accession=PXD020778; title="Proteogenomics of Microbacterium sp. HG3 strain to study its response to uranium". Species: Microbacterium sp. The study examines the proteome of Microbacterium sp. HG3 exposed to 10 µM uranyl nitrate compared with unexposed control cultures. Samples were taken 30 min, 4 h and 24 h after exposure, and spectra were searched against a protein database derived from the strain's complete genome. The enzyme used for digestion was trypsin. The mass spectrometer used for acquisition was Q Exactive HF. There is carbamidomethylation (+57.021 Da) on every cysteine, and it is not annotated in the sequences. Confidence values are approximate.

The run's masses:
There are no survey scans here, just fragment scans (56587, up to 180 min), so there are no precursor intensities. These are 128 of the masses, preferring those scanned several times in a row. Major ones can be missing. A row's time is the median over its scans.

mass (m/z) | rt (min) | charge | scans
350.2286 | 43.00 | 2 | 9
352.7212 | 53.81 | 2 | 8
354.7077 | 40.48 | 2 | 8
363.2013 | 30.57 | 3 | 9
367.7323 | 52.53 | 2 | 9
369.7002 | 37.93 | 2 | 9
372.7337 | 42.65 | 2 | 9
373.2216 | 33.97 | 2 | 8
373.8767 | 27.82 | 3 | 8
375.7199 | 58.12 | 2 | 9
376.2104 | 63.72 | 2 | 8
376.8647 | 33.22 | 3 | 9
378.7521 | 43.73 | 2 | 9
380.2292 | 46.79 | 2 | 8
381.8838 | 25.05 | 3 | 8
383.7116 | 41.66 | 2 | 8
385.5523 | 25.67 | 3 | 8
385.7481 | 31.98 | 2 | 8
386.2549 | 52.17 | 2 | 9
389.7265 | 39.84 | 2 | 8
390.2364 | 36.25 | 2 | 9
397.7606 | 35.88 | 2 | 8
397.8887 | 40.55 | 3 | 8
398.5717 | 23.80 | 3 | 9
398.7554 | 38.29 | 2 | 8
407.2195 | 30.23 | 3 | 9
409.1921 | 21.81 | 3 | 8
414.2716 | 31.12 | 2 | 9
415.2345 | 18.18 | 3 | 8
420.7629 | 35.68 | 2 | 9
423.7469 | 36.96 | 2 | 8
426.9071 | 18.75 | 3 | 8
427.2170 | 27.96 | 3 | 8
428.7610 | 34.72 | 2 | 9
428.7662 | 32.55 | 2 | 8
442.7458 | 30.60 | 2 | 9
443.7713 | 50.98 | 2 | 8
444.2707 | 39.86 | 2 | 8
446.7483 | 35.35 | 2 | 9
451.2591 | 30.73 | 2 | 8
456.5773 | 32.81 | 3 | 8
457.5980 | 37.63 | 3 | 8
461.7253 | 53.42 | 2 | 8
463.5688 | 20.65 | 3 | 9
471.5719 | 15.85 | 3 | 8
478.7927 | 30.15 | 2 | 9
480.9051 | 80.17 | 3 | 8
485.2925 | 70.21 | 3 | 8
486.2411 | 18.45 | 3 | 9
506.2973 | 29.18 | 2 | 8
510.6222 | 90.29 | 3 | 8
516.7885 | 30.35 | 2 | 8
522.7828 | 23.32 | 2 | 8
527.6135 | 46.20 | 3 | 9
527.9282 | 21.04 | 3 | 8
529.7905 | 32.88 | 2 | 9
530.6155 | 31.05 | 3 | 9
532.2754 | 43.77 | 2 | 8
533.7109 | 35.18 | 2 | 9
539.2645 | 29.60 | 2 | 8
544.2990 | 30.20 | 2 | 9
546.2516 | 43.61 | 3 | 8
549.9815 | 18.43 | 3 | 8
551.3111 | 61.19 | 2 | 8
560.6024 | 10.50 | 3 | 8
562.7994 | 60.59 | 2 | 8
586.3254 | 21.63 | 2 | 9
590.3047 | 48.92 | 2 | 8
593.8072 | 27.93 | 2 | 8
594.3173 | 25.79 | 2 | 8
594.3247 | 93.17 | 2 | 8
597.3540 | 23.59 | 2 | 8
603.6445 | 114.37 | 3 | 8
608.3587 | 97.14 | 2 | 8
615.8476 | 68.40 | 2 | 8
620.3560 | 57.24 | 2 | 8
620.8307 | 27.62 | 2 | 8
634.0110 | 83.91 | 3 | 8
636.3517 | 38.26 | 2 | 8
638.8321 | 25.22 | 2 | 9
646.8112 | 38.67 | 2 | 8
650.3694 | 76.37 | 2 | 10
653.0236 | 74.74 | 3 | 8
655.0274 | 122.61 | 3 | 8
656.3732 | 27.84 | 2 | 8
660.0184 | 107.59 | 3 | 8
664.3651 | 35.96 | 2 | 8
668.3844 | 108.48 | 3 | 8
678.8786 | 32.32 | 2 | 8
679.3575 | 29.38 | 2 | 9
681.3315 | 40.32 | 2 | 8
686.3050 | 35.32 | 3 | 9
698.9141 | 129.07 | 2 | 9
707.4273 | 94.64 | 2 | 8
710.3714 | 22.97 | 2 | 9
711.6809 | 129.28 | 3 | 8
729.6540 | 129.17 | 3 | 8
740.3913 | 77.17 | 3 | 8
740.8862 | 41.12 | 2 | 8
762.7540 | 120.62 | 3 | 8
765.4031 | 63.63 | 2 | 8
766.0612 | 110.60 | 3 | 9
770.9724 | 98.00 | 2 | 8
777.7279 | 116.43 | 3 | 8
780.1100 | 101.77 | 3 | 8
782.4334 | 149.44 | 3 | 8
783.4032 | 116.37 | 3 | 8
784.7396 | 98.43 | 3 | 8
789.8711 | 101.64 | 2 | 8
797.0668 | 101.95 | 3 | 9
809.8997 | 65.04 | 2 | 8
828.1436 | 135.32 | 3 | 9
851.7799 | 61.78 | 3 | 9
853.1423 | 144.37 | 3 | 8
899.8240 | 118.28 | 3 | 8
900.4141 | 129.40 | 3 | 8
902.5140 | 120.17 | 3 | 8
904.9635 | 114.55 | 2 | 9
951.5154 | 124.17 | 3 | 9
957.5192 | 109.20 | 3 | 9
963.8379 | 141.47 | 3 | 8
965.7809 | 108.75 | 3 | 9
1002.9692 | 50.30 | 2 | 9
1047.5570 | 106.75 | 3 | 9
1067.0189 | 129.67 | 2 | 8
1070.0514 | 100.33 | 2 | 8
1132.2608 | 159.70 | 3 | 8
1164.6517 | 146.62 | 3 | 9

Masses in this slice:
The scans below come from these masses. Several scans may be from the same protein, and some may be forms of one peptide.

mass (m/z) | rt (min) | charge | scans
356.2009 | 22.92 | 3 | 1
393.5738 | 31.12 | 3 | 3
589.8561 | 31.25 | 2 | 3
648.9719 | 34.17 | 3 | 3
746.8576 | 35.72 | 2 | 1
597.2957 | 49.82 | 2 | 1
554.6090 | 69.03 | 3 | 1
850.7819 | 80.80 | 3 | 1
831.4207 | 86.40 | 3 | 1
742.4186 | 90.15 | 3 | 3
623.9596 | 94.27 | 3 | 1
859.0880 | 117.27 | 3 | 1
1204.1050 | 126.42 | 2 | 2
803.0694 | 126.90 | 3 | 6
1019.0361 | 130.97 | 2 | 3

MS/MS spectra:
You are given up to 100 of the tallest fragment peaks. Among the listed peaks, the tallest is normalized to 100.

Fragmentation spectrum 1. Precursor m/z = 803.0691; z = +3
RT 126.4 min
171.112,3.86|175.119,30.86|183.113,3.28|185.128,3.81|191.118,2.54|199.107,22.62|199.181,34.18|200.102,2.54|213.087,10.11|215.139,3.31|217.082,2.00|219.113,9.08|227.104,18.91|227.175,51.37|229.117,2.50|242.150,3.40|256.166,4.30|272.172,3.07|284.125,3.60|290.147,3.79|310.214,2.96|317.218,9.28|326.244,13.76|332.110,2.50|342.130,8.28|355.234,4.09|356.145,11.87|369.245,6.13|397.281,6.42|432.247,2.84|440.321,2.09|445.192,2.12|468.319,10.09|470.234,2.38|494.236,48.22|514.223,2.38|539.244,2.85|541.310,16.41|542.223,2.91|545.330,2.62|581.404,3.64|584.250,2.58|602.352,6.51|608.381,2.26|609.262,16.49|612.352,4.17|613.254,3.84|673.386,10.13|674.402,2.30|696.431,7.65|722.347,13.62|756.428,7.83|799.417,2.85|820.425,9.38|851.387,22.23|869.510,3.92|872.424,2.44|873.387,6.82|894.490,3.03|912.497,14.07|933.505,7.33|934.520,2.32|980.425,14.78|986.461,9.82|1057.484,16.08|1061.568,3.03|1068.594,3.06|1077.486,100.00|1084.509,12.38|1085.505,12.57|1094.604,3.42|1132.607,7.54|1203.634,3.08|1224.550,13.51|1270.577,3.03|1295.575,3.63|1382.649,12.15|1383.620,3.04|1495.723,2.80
Ranked matches:
1) LLVAALDSELSAFPEELDGFDR | 99%
Ion assignments: y(1) = 175.119; y(2) = 290.147; y(3)++ = 219.113; y(4) = 494.236; y(5) = 609.262; y(6) = 722.347; y(7) = 851.387; y(8) = 980.425; y(9) = 1077.486; y(9)++ = 539.244; y(10) = 1224.550; y(11) = 1295.575; y(13) = 1495.723; b(2) = 227.175; b(3) = 326.244; b(4) = 397.281; b(5) = 468.319; b(6) = 581.404; b(7) = 696.431; b(9) = 912.497; b(9)-H2O = 894.490; b(11)-H2O = 1094.604; a(2) = 199.181; a(5) = 440.321; internal-VA = 171.112; internal-AL = 185.128; internal-PE-CO = 199.107; internal-SE = 217.082; internal-PE = 227.104; internal-LD = 229.117; internal-VAA = 242.150; internal-AAL = 256.166; internal-DSE = 332.110; internal-LVAA = 355.234; internal-PEE = 356.145; internal-LDSE = 445.192

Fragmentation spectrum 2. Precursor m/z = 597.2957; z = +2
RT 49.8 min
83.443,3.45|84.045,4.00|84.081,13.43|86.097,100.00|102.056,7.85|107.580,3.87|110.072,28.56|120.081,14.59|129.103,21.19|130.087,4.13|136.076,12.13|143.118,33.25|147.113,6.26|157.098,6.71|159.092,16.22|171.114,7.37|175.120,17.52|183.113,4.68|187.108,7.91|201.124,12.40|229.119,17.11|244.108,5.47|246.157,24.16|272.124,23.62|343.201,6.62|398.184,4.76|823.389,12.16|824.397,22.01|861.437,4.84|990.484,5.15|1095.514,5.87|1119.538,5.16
Ranked matches:
1) VGDVGEYLDAR | 99%
Ion assignments: y(1) = 175.120; y(2) = 246.157; b(2) = 157.098; b(3) = 272.124; a(2) = 129.103; internal-LD-CO = 201.124; internal-LD = 229.119; imm E-H2O = 84.045; imm L/I = 86.097; imm E = 102.056; imm Y = 136.076

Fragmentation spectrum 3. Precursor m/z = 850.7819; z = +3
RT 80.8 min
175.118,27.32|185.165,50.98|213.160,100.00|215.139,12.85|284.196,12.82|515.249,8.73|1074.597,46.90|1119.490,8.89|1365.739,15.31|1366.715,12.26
Ranked matches:
1) VLITGQDPYPTPGHPIGLSFAVDR | 60%
Ion assignments: y(1) = 175.118; y(10) = 1074.597; y(13) = 1365.739; b(2) = 213.160; a(2) = 185.165; internal-IT = 215.139; internal-IGL = 284.196

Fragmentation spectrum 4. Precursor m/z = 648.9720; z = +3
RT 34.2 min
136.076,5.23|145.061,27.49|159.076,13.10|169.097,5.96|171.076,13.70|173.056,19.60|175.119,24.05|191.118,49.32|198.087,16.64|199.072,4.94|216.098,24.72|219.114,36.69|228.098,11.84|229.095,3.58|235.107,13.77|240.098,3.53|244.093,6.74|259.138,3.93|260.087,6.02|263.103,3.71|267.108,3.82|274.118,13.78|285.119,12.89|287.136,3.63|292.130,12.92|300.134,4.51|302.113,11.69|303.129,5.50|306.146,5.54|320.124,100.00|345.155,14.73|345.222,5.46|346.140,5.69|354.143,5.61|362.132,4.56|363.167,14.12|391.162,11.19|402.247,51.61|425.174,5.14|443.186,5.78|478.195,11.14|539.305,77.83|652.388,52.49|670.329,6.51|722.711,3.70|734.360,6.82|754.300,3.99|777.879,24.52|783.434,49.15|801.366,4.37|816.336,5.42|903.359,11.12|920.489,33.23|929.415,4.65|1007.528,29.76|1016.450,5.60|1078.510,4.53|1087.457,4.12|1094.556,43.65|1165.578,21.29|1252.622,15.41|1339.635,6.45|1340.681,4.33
Ranked matches:
1) GDFASGASSASSHMIHGGIR | 99%
Ion assignments: y(1) = 175.119; y(3) = 345.222; y(4) = 402.247; y(5) = 539.305; y(6) = 652.388; y(7) = 783.434; y(8) = 920.489; y(9) = 1007.528; y(10) = 1094.556; y(11) = 1165.578; y(12) = 1252.622; y(13)++ = 670.329; y(15)++ = 734.360; y(16)++ = 777.879; b(2) = 173.056; b(3) = 320.124; b(4) = 391.162; b(5) = 478.195; b(3)-H2O = 302.113; a(2) = 145.061; a(3) = 292.130; a(4) = 363.167; internal-AS = 159.076; internal-FA-CO = 191.118; internal-ASG-H2O = 198.087; internal-ASG = 216.098; internal-FA = 219.114; internal-DF-CO = 235.107; internal-DF = 263.103; internal-ASGA = 287.136; internal-SGAS = 303.129; internal-FAS = 306.146

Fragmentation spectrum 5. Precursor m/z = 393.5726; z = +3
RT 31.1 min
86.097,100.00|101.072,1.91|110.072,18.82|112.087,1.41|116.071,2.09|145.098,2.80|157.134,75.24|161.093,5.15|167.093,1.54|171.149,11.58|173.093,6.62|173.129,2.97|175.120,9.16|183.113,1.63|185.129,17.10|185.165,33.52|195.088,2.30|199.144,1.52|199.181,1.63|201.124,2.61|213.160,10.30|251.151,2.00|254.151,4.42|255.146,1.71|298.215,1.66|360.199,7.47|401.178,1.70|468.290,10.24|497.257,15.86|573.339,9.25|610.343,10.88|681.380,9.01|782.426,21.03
Ranked matches:
1) AILVTAIHNAR | 99%
Ion assignments: y(1) = 175.120; y(3) = 360.199; y(4) = 497.257; y(5) = 610.343; y(6) = 681.380; y(7) = 782.426; b(2) = 185.129; b(3) = 298.215; a(2) = 157.134; internal-TA-CO = 145.098; internal-TA = 173.093; internal-VT-CO = 173.129; internal-VT-H2O = 183.113; internal-LV-CO = 185.165; internal-VT = 201.124; internal-LV = 213.160; internal-IH = 251.151; imm L/I = 86.097; imm H = 110.072; imm R-NH3 = 112.087

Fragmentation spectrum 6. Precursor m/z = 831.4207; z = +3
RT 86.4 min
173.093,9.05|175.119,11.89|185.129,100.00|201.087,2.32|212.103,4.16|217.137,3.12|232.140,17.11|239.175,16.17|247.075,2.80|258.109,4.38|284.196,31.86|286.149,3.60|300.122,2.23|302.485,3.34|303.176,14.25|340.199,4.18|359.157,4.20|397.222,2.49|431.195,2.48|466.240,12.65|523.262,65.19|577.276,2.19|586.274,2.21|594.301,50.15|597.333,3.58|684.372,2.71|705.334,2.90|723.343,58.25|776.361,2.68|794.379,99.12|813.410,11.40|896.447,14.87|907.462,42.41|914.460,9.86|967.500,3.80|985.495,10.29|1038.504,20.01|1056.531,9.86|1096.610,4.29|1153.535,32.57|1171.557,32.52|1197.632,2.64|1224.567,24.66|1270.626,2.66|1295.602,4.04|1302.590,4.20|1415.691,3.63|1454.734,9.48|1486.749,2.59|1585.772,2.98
Ranked matches:
1) IAVPNKGSLSETAADMLAEAGYAGR | 99%
Ion assignments: y(1) = 175.119; y(2) = 232.140; y(3) = 303.176; y(4) = 466.240; y(5) = 523.262; y(6) = 594.301; y(7) = 723.343; y(8) = 794.379; y(9) = 907.462; y(10) = 1038.504; y(11) = 1153.535; y(12) = 1224.567; y(13) = 1295.602; b(2) = 185.129; b(3) = 284.196; b(11) = 1096.610; b(15) = 1454.734; b(20)++ = 985.495; y(3)-NH3 = 286.149; y(7)-H2O = 705.334; y(8)-H2O = 776.361; internal-TA = 173.093; internal-AE = 201.087; internal-PN = 212.103; internal-DM = 247.075; internal-AAD = 258.109; internal-PNK = 340.199; internal-TAAD = 359.157; internal-PNKG = 397.222; internal-ADML = 431.195; internal-PNKGSL = 597.333

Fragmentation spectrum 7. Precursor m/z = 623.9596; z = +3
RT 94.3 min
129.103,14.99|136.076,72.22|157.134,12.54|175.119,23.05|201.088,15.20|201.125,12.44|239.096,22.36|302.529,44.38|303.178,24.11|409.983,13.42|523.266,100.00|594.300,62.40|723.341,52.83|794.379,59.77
Relative to scan 6, the neutral mass is about 622.38 Da lighter. Recurring here: scan 6's y(1), y(3), y(5), y(6), y(7) and y(8).
Ranked matches:
1) GSLSETAADMLAEAGYAGR | 90%
Ion assignments: y(1) = 175.119; y(3) = 303.178; y(5) = 523.266; y(6) = 594.300; y(7) = 723.341; y(8) = 794.379; internal-AE = 201.088; internal-SL = 201.125; imm Y = 136.076

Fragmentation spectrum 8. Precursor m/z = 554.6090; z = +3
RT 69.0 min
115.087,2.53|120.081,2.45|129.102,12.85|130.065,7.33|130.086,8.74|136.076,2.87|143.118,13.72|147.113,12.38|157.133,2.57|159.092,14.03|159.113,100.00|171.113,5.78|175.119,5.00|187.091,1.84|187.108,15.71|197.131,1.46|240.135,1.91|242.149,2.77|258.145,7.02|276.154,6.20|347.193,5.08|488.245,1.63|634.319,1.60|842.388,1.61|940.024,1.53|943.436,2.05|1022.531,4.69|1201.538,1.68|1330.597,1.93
Ranked matches:
1) SVDDGVRDAITWAEK | 90%
Ion assignments: y(1) = 147.113; y(2) = 276.154; y(3) = 347.193; y(5) = 634.319; b(2) = 187.108; y(1)-H2O = 129.102; y(1)-NH3 = 130.086; y(2)-H2O = 258.145; a(2) = 159.113; imm W = 159.092

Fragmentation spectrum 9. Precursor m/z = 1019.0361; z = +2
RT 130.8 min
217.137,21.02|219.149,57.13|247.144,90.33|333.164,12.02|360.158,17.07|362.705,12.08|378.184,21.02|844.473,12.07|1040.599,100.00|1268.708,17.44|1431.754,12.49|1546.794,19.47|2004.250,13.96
Ranked matches:
1) FVMIDYDLPVALLDDAVK | 90%
Ion assignments: y(8) = 844.473; y(10) = 1040.599; y(12) = 1268.708; y(14) = 1546.794; b(2) = 247.144; b(3) = 378.184; a(2) = 219.149; internal-MID = 360.158

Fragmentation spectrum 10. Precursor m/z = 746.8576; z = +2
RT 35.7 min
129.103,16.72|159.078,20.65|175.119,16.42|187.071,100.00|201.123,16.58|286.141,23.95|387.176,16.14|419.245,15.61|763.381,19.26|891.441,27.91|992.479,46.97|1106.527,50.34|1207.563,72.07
Ranked matches:
1) DAVTNTQQTDMLR | 99%
Ion assignments: y(1) = 175.119; y(3) = 419.245; y(6) = 763.381; y(7) = 891.441; y(8) = 992.479; y(9) = 1106.527; y(10) = 1207.563; b(2) = 187.071; b(3) = 286.141; a(2) = 159.078; internal-VT = 201.123

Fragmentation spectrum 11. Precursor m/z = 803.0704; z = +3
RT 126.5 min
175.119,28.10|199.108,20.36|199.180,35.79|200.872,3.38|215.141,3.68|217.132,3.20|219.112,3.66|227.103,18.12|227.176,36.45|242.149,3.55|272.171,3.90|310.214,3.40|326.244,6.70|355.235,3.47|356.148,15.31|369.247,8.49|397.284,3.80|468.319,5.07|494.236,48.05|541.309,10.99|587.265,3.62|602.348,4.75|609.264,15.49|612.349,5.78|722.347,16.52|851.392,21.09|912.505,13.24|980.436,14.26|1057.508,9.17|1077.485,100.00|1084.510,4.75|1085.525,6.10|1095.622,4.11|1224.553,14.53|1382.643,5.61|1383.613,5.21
The same precursor as scan 1 and at about the same time. Recurring here: that scan's y(3)++, y(4), y(5), y(6), y(7), y(8), y(9) and y(10).
Ranked matches:
1) LLVAALDSELSAFPEELDGFDR | 99%
Ion assignments: y(1) = 175.119; y(3)++ = 219.112; y(4) = 494.236; y(5) = 609.264; y(6) = 722.347; y(7) = 851.392; y(8) = 980.436; y(9) = 1077.485; y(10) = 1224.553; b(2) = 227.176; b(3) = 326.244; b(4) = 397.284; b(5) = 468.319; b(9) = 912.505; a(2) = 199.180; internal-PE-CO = 199.108; internal-PE = 227.103; internal-VAA = 242.149; internal-LVAA = 355.235; internal-PEE = 356.148

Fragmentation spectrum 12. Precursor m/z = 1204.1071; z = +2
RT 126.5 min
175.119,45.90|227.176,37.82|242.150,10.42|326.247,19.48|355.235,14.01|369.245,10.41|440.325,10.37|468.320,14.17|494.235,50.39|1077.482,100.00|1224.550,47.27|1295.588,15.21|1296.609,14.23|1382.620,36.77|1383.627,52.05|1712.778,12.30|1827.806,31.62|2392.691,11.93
The same neutral mass as scan 11, at another charge and at about the same time. Recurring here: that scan's b(2), b(3), b(5), y(1), y(4), y(9) and y(10).
Ranked matches:
1) LLVAALDSELSAFPEELDGFDR | 90%
Ion assignments: y(1) = 175.119; y(4) = 494.235; y(9) = 1077.482; y(10) = 1224.550; y(11) = 1295.588; y(12) = 1382.620; b(2) = 227.176; b(3) = 326.247; b(5) = 468.320; a(5) = 440.325; internal-VAA = 242.150; internal-LVAA = 355.235; y(12) 13C = 1383.627

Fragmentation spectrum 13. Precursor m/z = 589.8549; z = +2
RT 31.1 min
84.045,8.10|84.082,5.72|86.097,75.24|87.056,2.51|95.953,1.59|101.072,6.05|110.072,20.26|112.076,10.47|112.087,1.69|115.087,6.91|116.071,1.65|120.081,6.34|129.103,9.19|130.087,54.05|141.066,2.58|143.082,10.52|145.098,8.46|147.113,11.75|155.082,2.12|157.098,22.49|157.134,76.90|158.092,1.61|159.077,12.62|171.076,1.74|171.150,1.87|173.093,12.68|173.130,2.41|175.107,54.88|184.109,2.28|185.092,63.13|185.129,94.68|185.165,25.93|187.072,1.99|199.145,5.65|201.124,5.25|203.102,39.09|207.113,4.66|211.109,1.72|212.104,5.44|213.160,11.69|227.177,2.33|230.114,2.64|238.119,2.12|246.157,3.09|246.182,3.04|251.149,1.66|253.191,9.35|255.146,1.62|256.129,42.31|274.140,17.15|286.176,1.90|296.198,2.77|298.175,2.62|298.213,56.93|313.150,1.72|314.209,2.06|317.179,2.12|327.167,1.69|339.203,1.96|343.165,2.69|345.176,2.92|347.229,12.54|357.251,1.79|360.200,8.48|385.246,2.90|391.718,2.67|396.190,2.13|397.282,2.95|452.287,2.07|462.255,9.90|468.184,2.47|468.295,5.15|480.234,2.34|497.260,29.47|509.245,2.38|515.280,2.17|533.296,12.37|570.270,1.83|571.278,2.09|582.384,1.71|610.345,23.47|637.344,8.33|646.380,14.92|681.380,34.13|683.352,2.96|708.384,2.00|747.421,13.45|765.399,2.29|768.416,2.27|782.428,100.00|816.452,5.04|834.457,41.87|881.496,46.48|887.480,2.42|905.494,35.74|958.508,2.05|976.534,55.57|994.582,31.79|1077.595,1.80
Same neutral mass as scan 5, in a different charge state and at about the same time. Recurring here: scan 5's b(2), b(3), y(3), y(4), y(5), y(6) and y(7).
Ranked matches:
1) AILVTAIHNAR | 99%
Ion assignments: y(2) = 246.157; y(3) = 360.200; y(4) = 497.260; y(5) = 610.345; y(6) = 681.380; y(7) = 782.428; y(7)++ = 391.718; y(8) = 881.496; y(9) = 994.582; b(2) = 185.129; b(3) = 298.213; b(4) = 397.282; y(1)-NH3 = 158.092; y(4)-NH3 = 480.234; y(7)-NH3 = 765.399; a(2) = 157.134; internal-TA-CO = 145.098; internal-TA-H2O = 155.082; internal-TA = 173.093; internal-VT-CO = 173.130; internal-LV-CO = 185.165; internal-VT = 201.124; internal-LV = 213.160; internal-IL = 227.177; internal-IH = 251.149; internal-TAI = 286.176; internal-LVT-H2O = 296.198; internal-LVT = 314.209; internal-LVTA = 385.246; imm L/I = 86.097; imm N = 87.056; imm H = 110.072; imm R-NH3 = 112.087
Apparently also in the isolation window: TTAASTLADTVK (2+), giving y(1) = 147.113; b(2) = 203.102; y(2) = 246.182; b(3) = 274.140; b(4) = 345.176; y(3) = 347.229; y(4) = 462.255; y(5) = 533.296; y(6) = 646.380; y(7) = 747.421; y(8) = 834.457; y(9) = 905.494; y(10) = 976.534

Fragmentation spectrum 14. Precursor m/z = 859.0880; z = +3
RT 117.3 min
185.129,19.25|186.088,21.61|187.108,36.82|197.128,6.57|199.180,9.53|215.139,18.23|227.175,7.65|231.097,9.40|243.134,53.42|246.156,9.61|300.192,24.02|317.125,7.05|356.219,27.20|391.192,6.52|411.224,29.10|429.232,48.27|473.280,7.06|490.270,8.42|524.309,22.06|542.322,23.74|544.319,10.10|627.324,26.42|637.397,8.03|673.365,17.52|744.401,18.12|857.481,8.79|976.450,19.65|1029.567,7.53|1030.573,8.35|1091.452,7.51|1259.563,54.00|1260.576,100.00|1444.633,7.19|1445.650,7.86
Ranked matches:
1) SVVELILTEM(+15.99)GQPADAYDHVTDR | 90%
Ion assignments: y(3) = 391.192; y(4) = 490.270; y(5) = 627.324; y(8) = 976.450; y(11) = 1259.563; y(13) = 1444.633; b(2) = 187.108; internal-ELI = 356.219

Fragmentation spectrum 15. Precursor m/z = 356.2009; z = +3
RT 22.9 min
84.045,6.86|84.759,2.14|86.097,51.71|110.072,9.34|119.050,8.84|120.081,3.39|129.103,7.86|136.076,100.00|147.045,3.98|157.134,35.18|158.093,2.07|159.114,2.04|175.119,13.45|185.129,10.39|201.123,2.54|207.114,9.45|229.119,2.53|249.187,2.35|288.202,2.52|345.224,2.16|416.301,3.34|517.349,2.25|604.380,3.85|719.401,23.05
Ranked matches:
1) YAIDSTKLR | 99%
Ion assignments: y(1) = 175.119; y(2) = 288.202; y(3) = 416.301; y(4) = 517.349; y(5) = 604.380; y(6) = 719.401; y(1)-NH3 = 158.093; a(2) = 207.114; internal-AI-CO = 157.134; internal-AI = 185.129; internal-ID-CO = 201.123; internal-ID = 229.119; imm L/I = 86.097; imm Y = 136.076

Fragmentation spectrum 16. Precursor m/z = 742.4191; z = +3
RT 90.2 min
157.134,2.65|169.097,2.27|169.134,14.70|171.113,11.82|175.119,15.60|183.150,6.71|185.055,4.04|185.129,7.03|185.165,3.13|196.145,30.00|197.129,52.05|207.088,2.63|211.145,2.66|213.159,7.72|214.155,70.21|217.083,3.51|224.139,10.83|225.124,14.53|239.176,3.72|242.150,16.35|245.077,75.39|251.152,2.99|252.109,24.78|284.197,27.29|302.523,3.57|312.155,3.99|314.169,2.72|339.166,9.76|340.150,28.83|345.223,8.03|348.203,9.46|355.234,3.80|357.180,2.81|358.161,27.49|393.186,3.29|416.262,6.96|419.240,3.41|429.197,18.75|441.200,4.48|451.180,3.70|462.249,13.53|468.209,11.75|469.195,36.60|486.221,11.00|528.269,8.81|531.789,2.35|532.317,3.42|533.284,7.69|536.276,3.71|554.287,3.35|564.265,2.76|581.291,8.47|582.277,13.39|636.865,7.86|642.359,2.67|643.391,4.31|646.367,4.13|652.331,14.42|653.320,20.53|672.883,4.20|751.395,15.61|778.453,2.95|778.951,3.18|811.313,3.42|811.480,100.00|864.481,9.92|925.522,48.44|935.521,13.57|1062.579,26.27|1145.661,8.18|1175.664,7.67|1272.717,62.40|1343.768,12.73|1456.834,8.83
Ranked matches:
1) QIDELAVLAPLHNPANLAGIR | 99%
Ion assignments: y(1) = 175.119; y(3) = 345.223; y(4) = 416.262; y(6) = 643.391; y(8) = 811.480; y(9) = 925.522; y(10) = 1062.579; y(10)++ = 531.789; y(11) = 1175.664; y(12) = 1272.717; y(12)++ = 636.865; y(13) = 1343.768; y(14) = 1456.834; y(15)++ = 778.453; b(2) = 242.150; b(3) = 357.180; b(4) = 486.221; b(2)-H2O = 224.139; b(2)-NH3 = 225.124; b(3)-H2O = 339.166; b(3)-NH3 = 340.150; b(4)-H2O = 468.209; b(4)-NH3 = 469.195; b(5)-H2O = 581.291; b(5)-NH3 = 582.277; b(6)-H2O = 652.331; b(6)-NH3 = 653.320; b(7)-H2O = 751.395; b(8)-H2O = 864.481; b(9)-H2O = 935.521; b(11)-H2O = 1145.661; b(12)-NH3++ = 642.359; a(2) = 214.155; internal-LA-CO = 157.134; internal-AP = 169.097; internal-AV = 171.113; internal-PL-CO = 183.150; internal-LA = 185.129; internal-VL-CO = 185.165; internal-PL = 211.145; internal-VL = 213.159; internal-DE-CO = 217.083; internal-DE = 245.077; internal-LH = 251.152; internal-HN = 252.109; internal-LAV = 284.197; internal-ELA = 314.169; internal-PLH = 348.203; internal-AVLA = 355.234; internal-IDE = 358.161; internal-APLH = 419.240; internal-DELA = 429.197; internal-PLHN = 462.249; y(15)++ 13C = 778.951

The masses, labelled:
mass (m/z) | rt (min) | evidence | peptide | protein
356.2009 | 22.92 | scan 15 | YAIDSTKLR | dTDP-glucose 4,6-dehydratase (A0A4Y4B8R4)
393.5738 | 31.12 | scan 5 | AILVTAIHNAR | hisG
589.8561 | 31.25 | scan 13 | AILVTAIHNAR | hisG
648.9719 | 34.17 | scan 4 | GDFASGASSASSHMIHGGIR | -
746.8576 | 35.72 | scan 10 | DAVTNTQQTDMLR | -
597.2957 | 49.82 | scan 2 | VGDVGEYLDAR | -
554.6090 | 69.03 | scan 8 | SVDDGVRDAITWAEK | -
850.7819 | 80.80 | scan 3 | VLITGQDPYPTPGHPIGLSFAVDR (uncertain) | a variant or close relative of ung, if the peptide is right
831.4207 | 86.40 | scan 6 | IAVPNKGSLSETAADMLAEAGYAGR | hisG
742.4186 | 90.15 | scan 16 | QIDELAVLAPLHNPANLAGIR | -
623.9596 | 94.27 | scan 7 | GSLSETAADMLAEAGYAGR | hisG
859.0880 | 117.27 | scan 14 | SVVELILTEM(+15.99)GQPADAYDHVTDR | dTDP-glucose 4,6-dehydratase (A0A4Y4B8R4)
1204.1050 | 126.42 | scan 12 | LLVAALDSELSAFPEELDGFDR | -
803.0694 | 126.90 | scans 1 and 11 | LLVAALDSELSAFPEELDGFDR | -
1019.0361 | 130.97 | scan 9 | FVMIDYDLPVALLDDAVK | hisG

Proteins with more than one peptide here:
- Scans 5, 6, 7, 9 and 13: 4 peptides of ATP phosphoribosyltransferase (hisG, A0A4Y4B9A8, Microbacterium maritypicum). These scans cover residues 4-28, 208-225 and 269-279 of its 280 residues.
- Scans 14 and 15: 2 peptides of dTDP-glucose 4,6-dehydratase (MLI01_17050, A0A4Y4B8R4, Microbacterium maritypicum). These scans cover residues 249-271 and 278-286 of its 332 residues.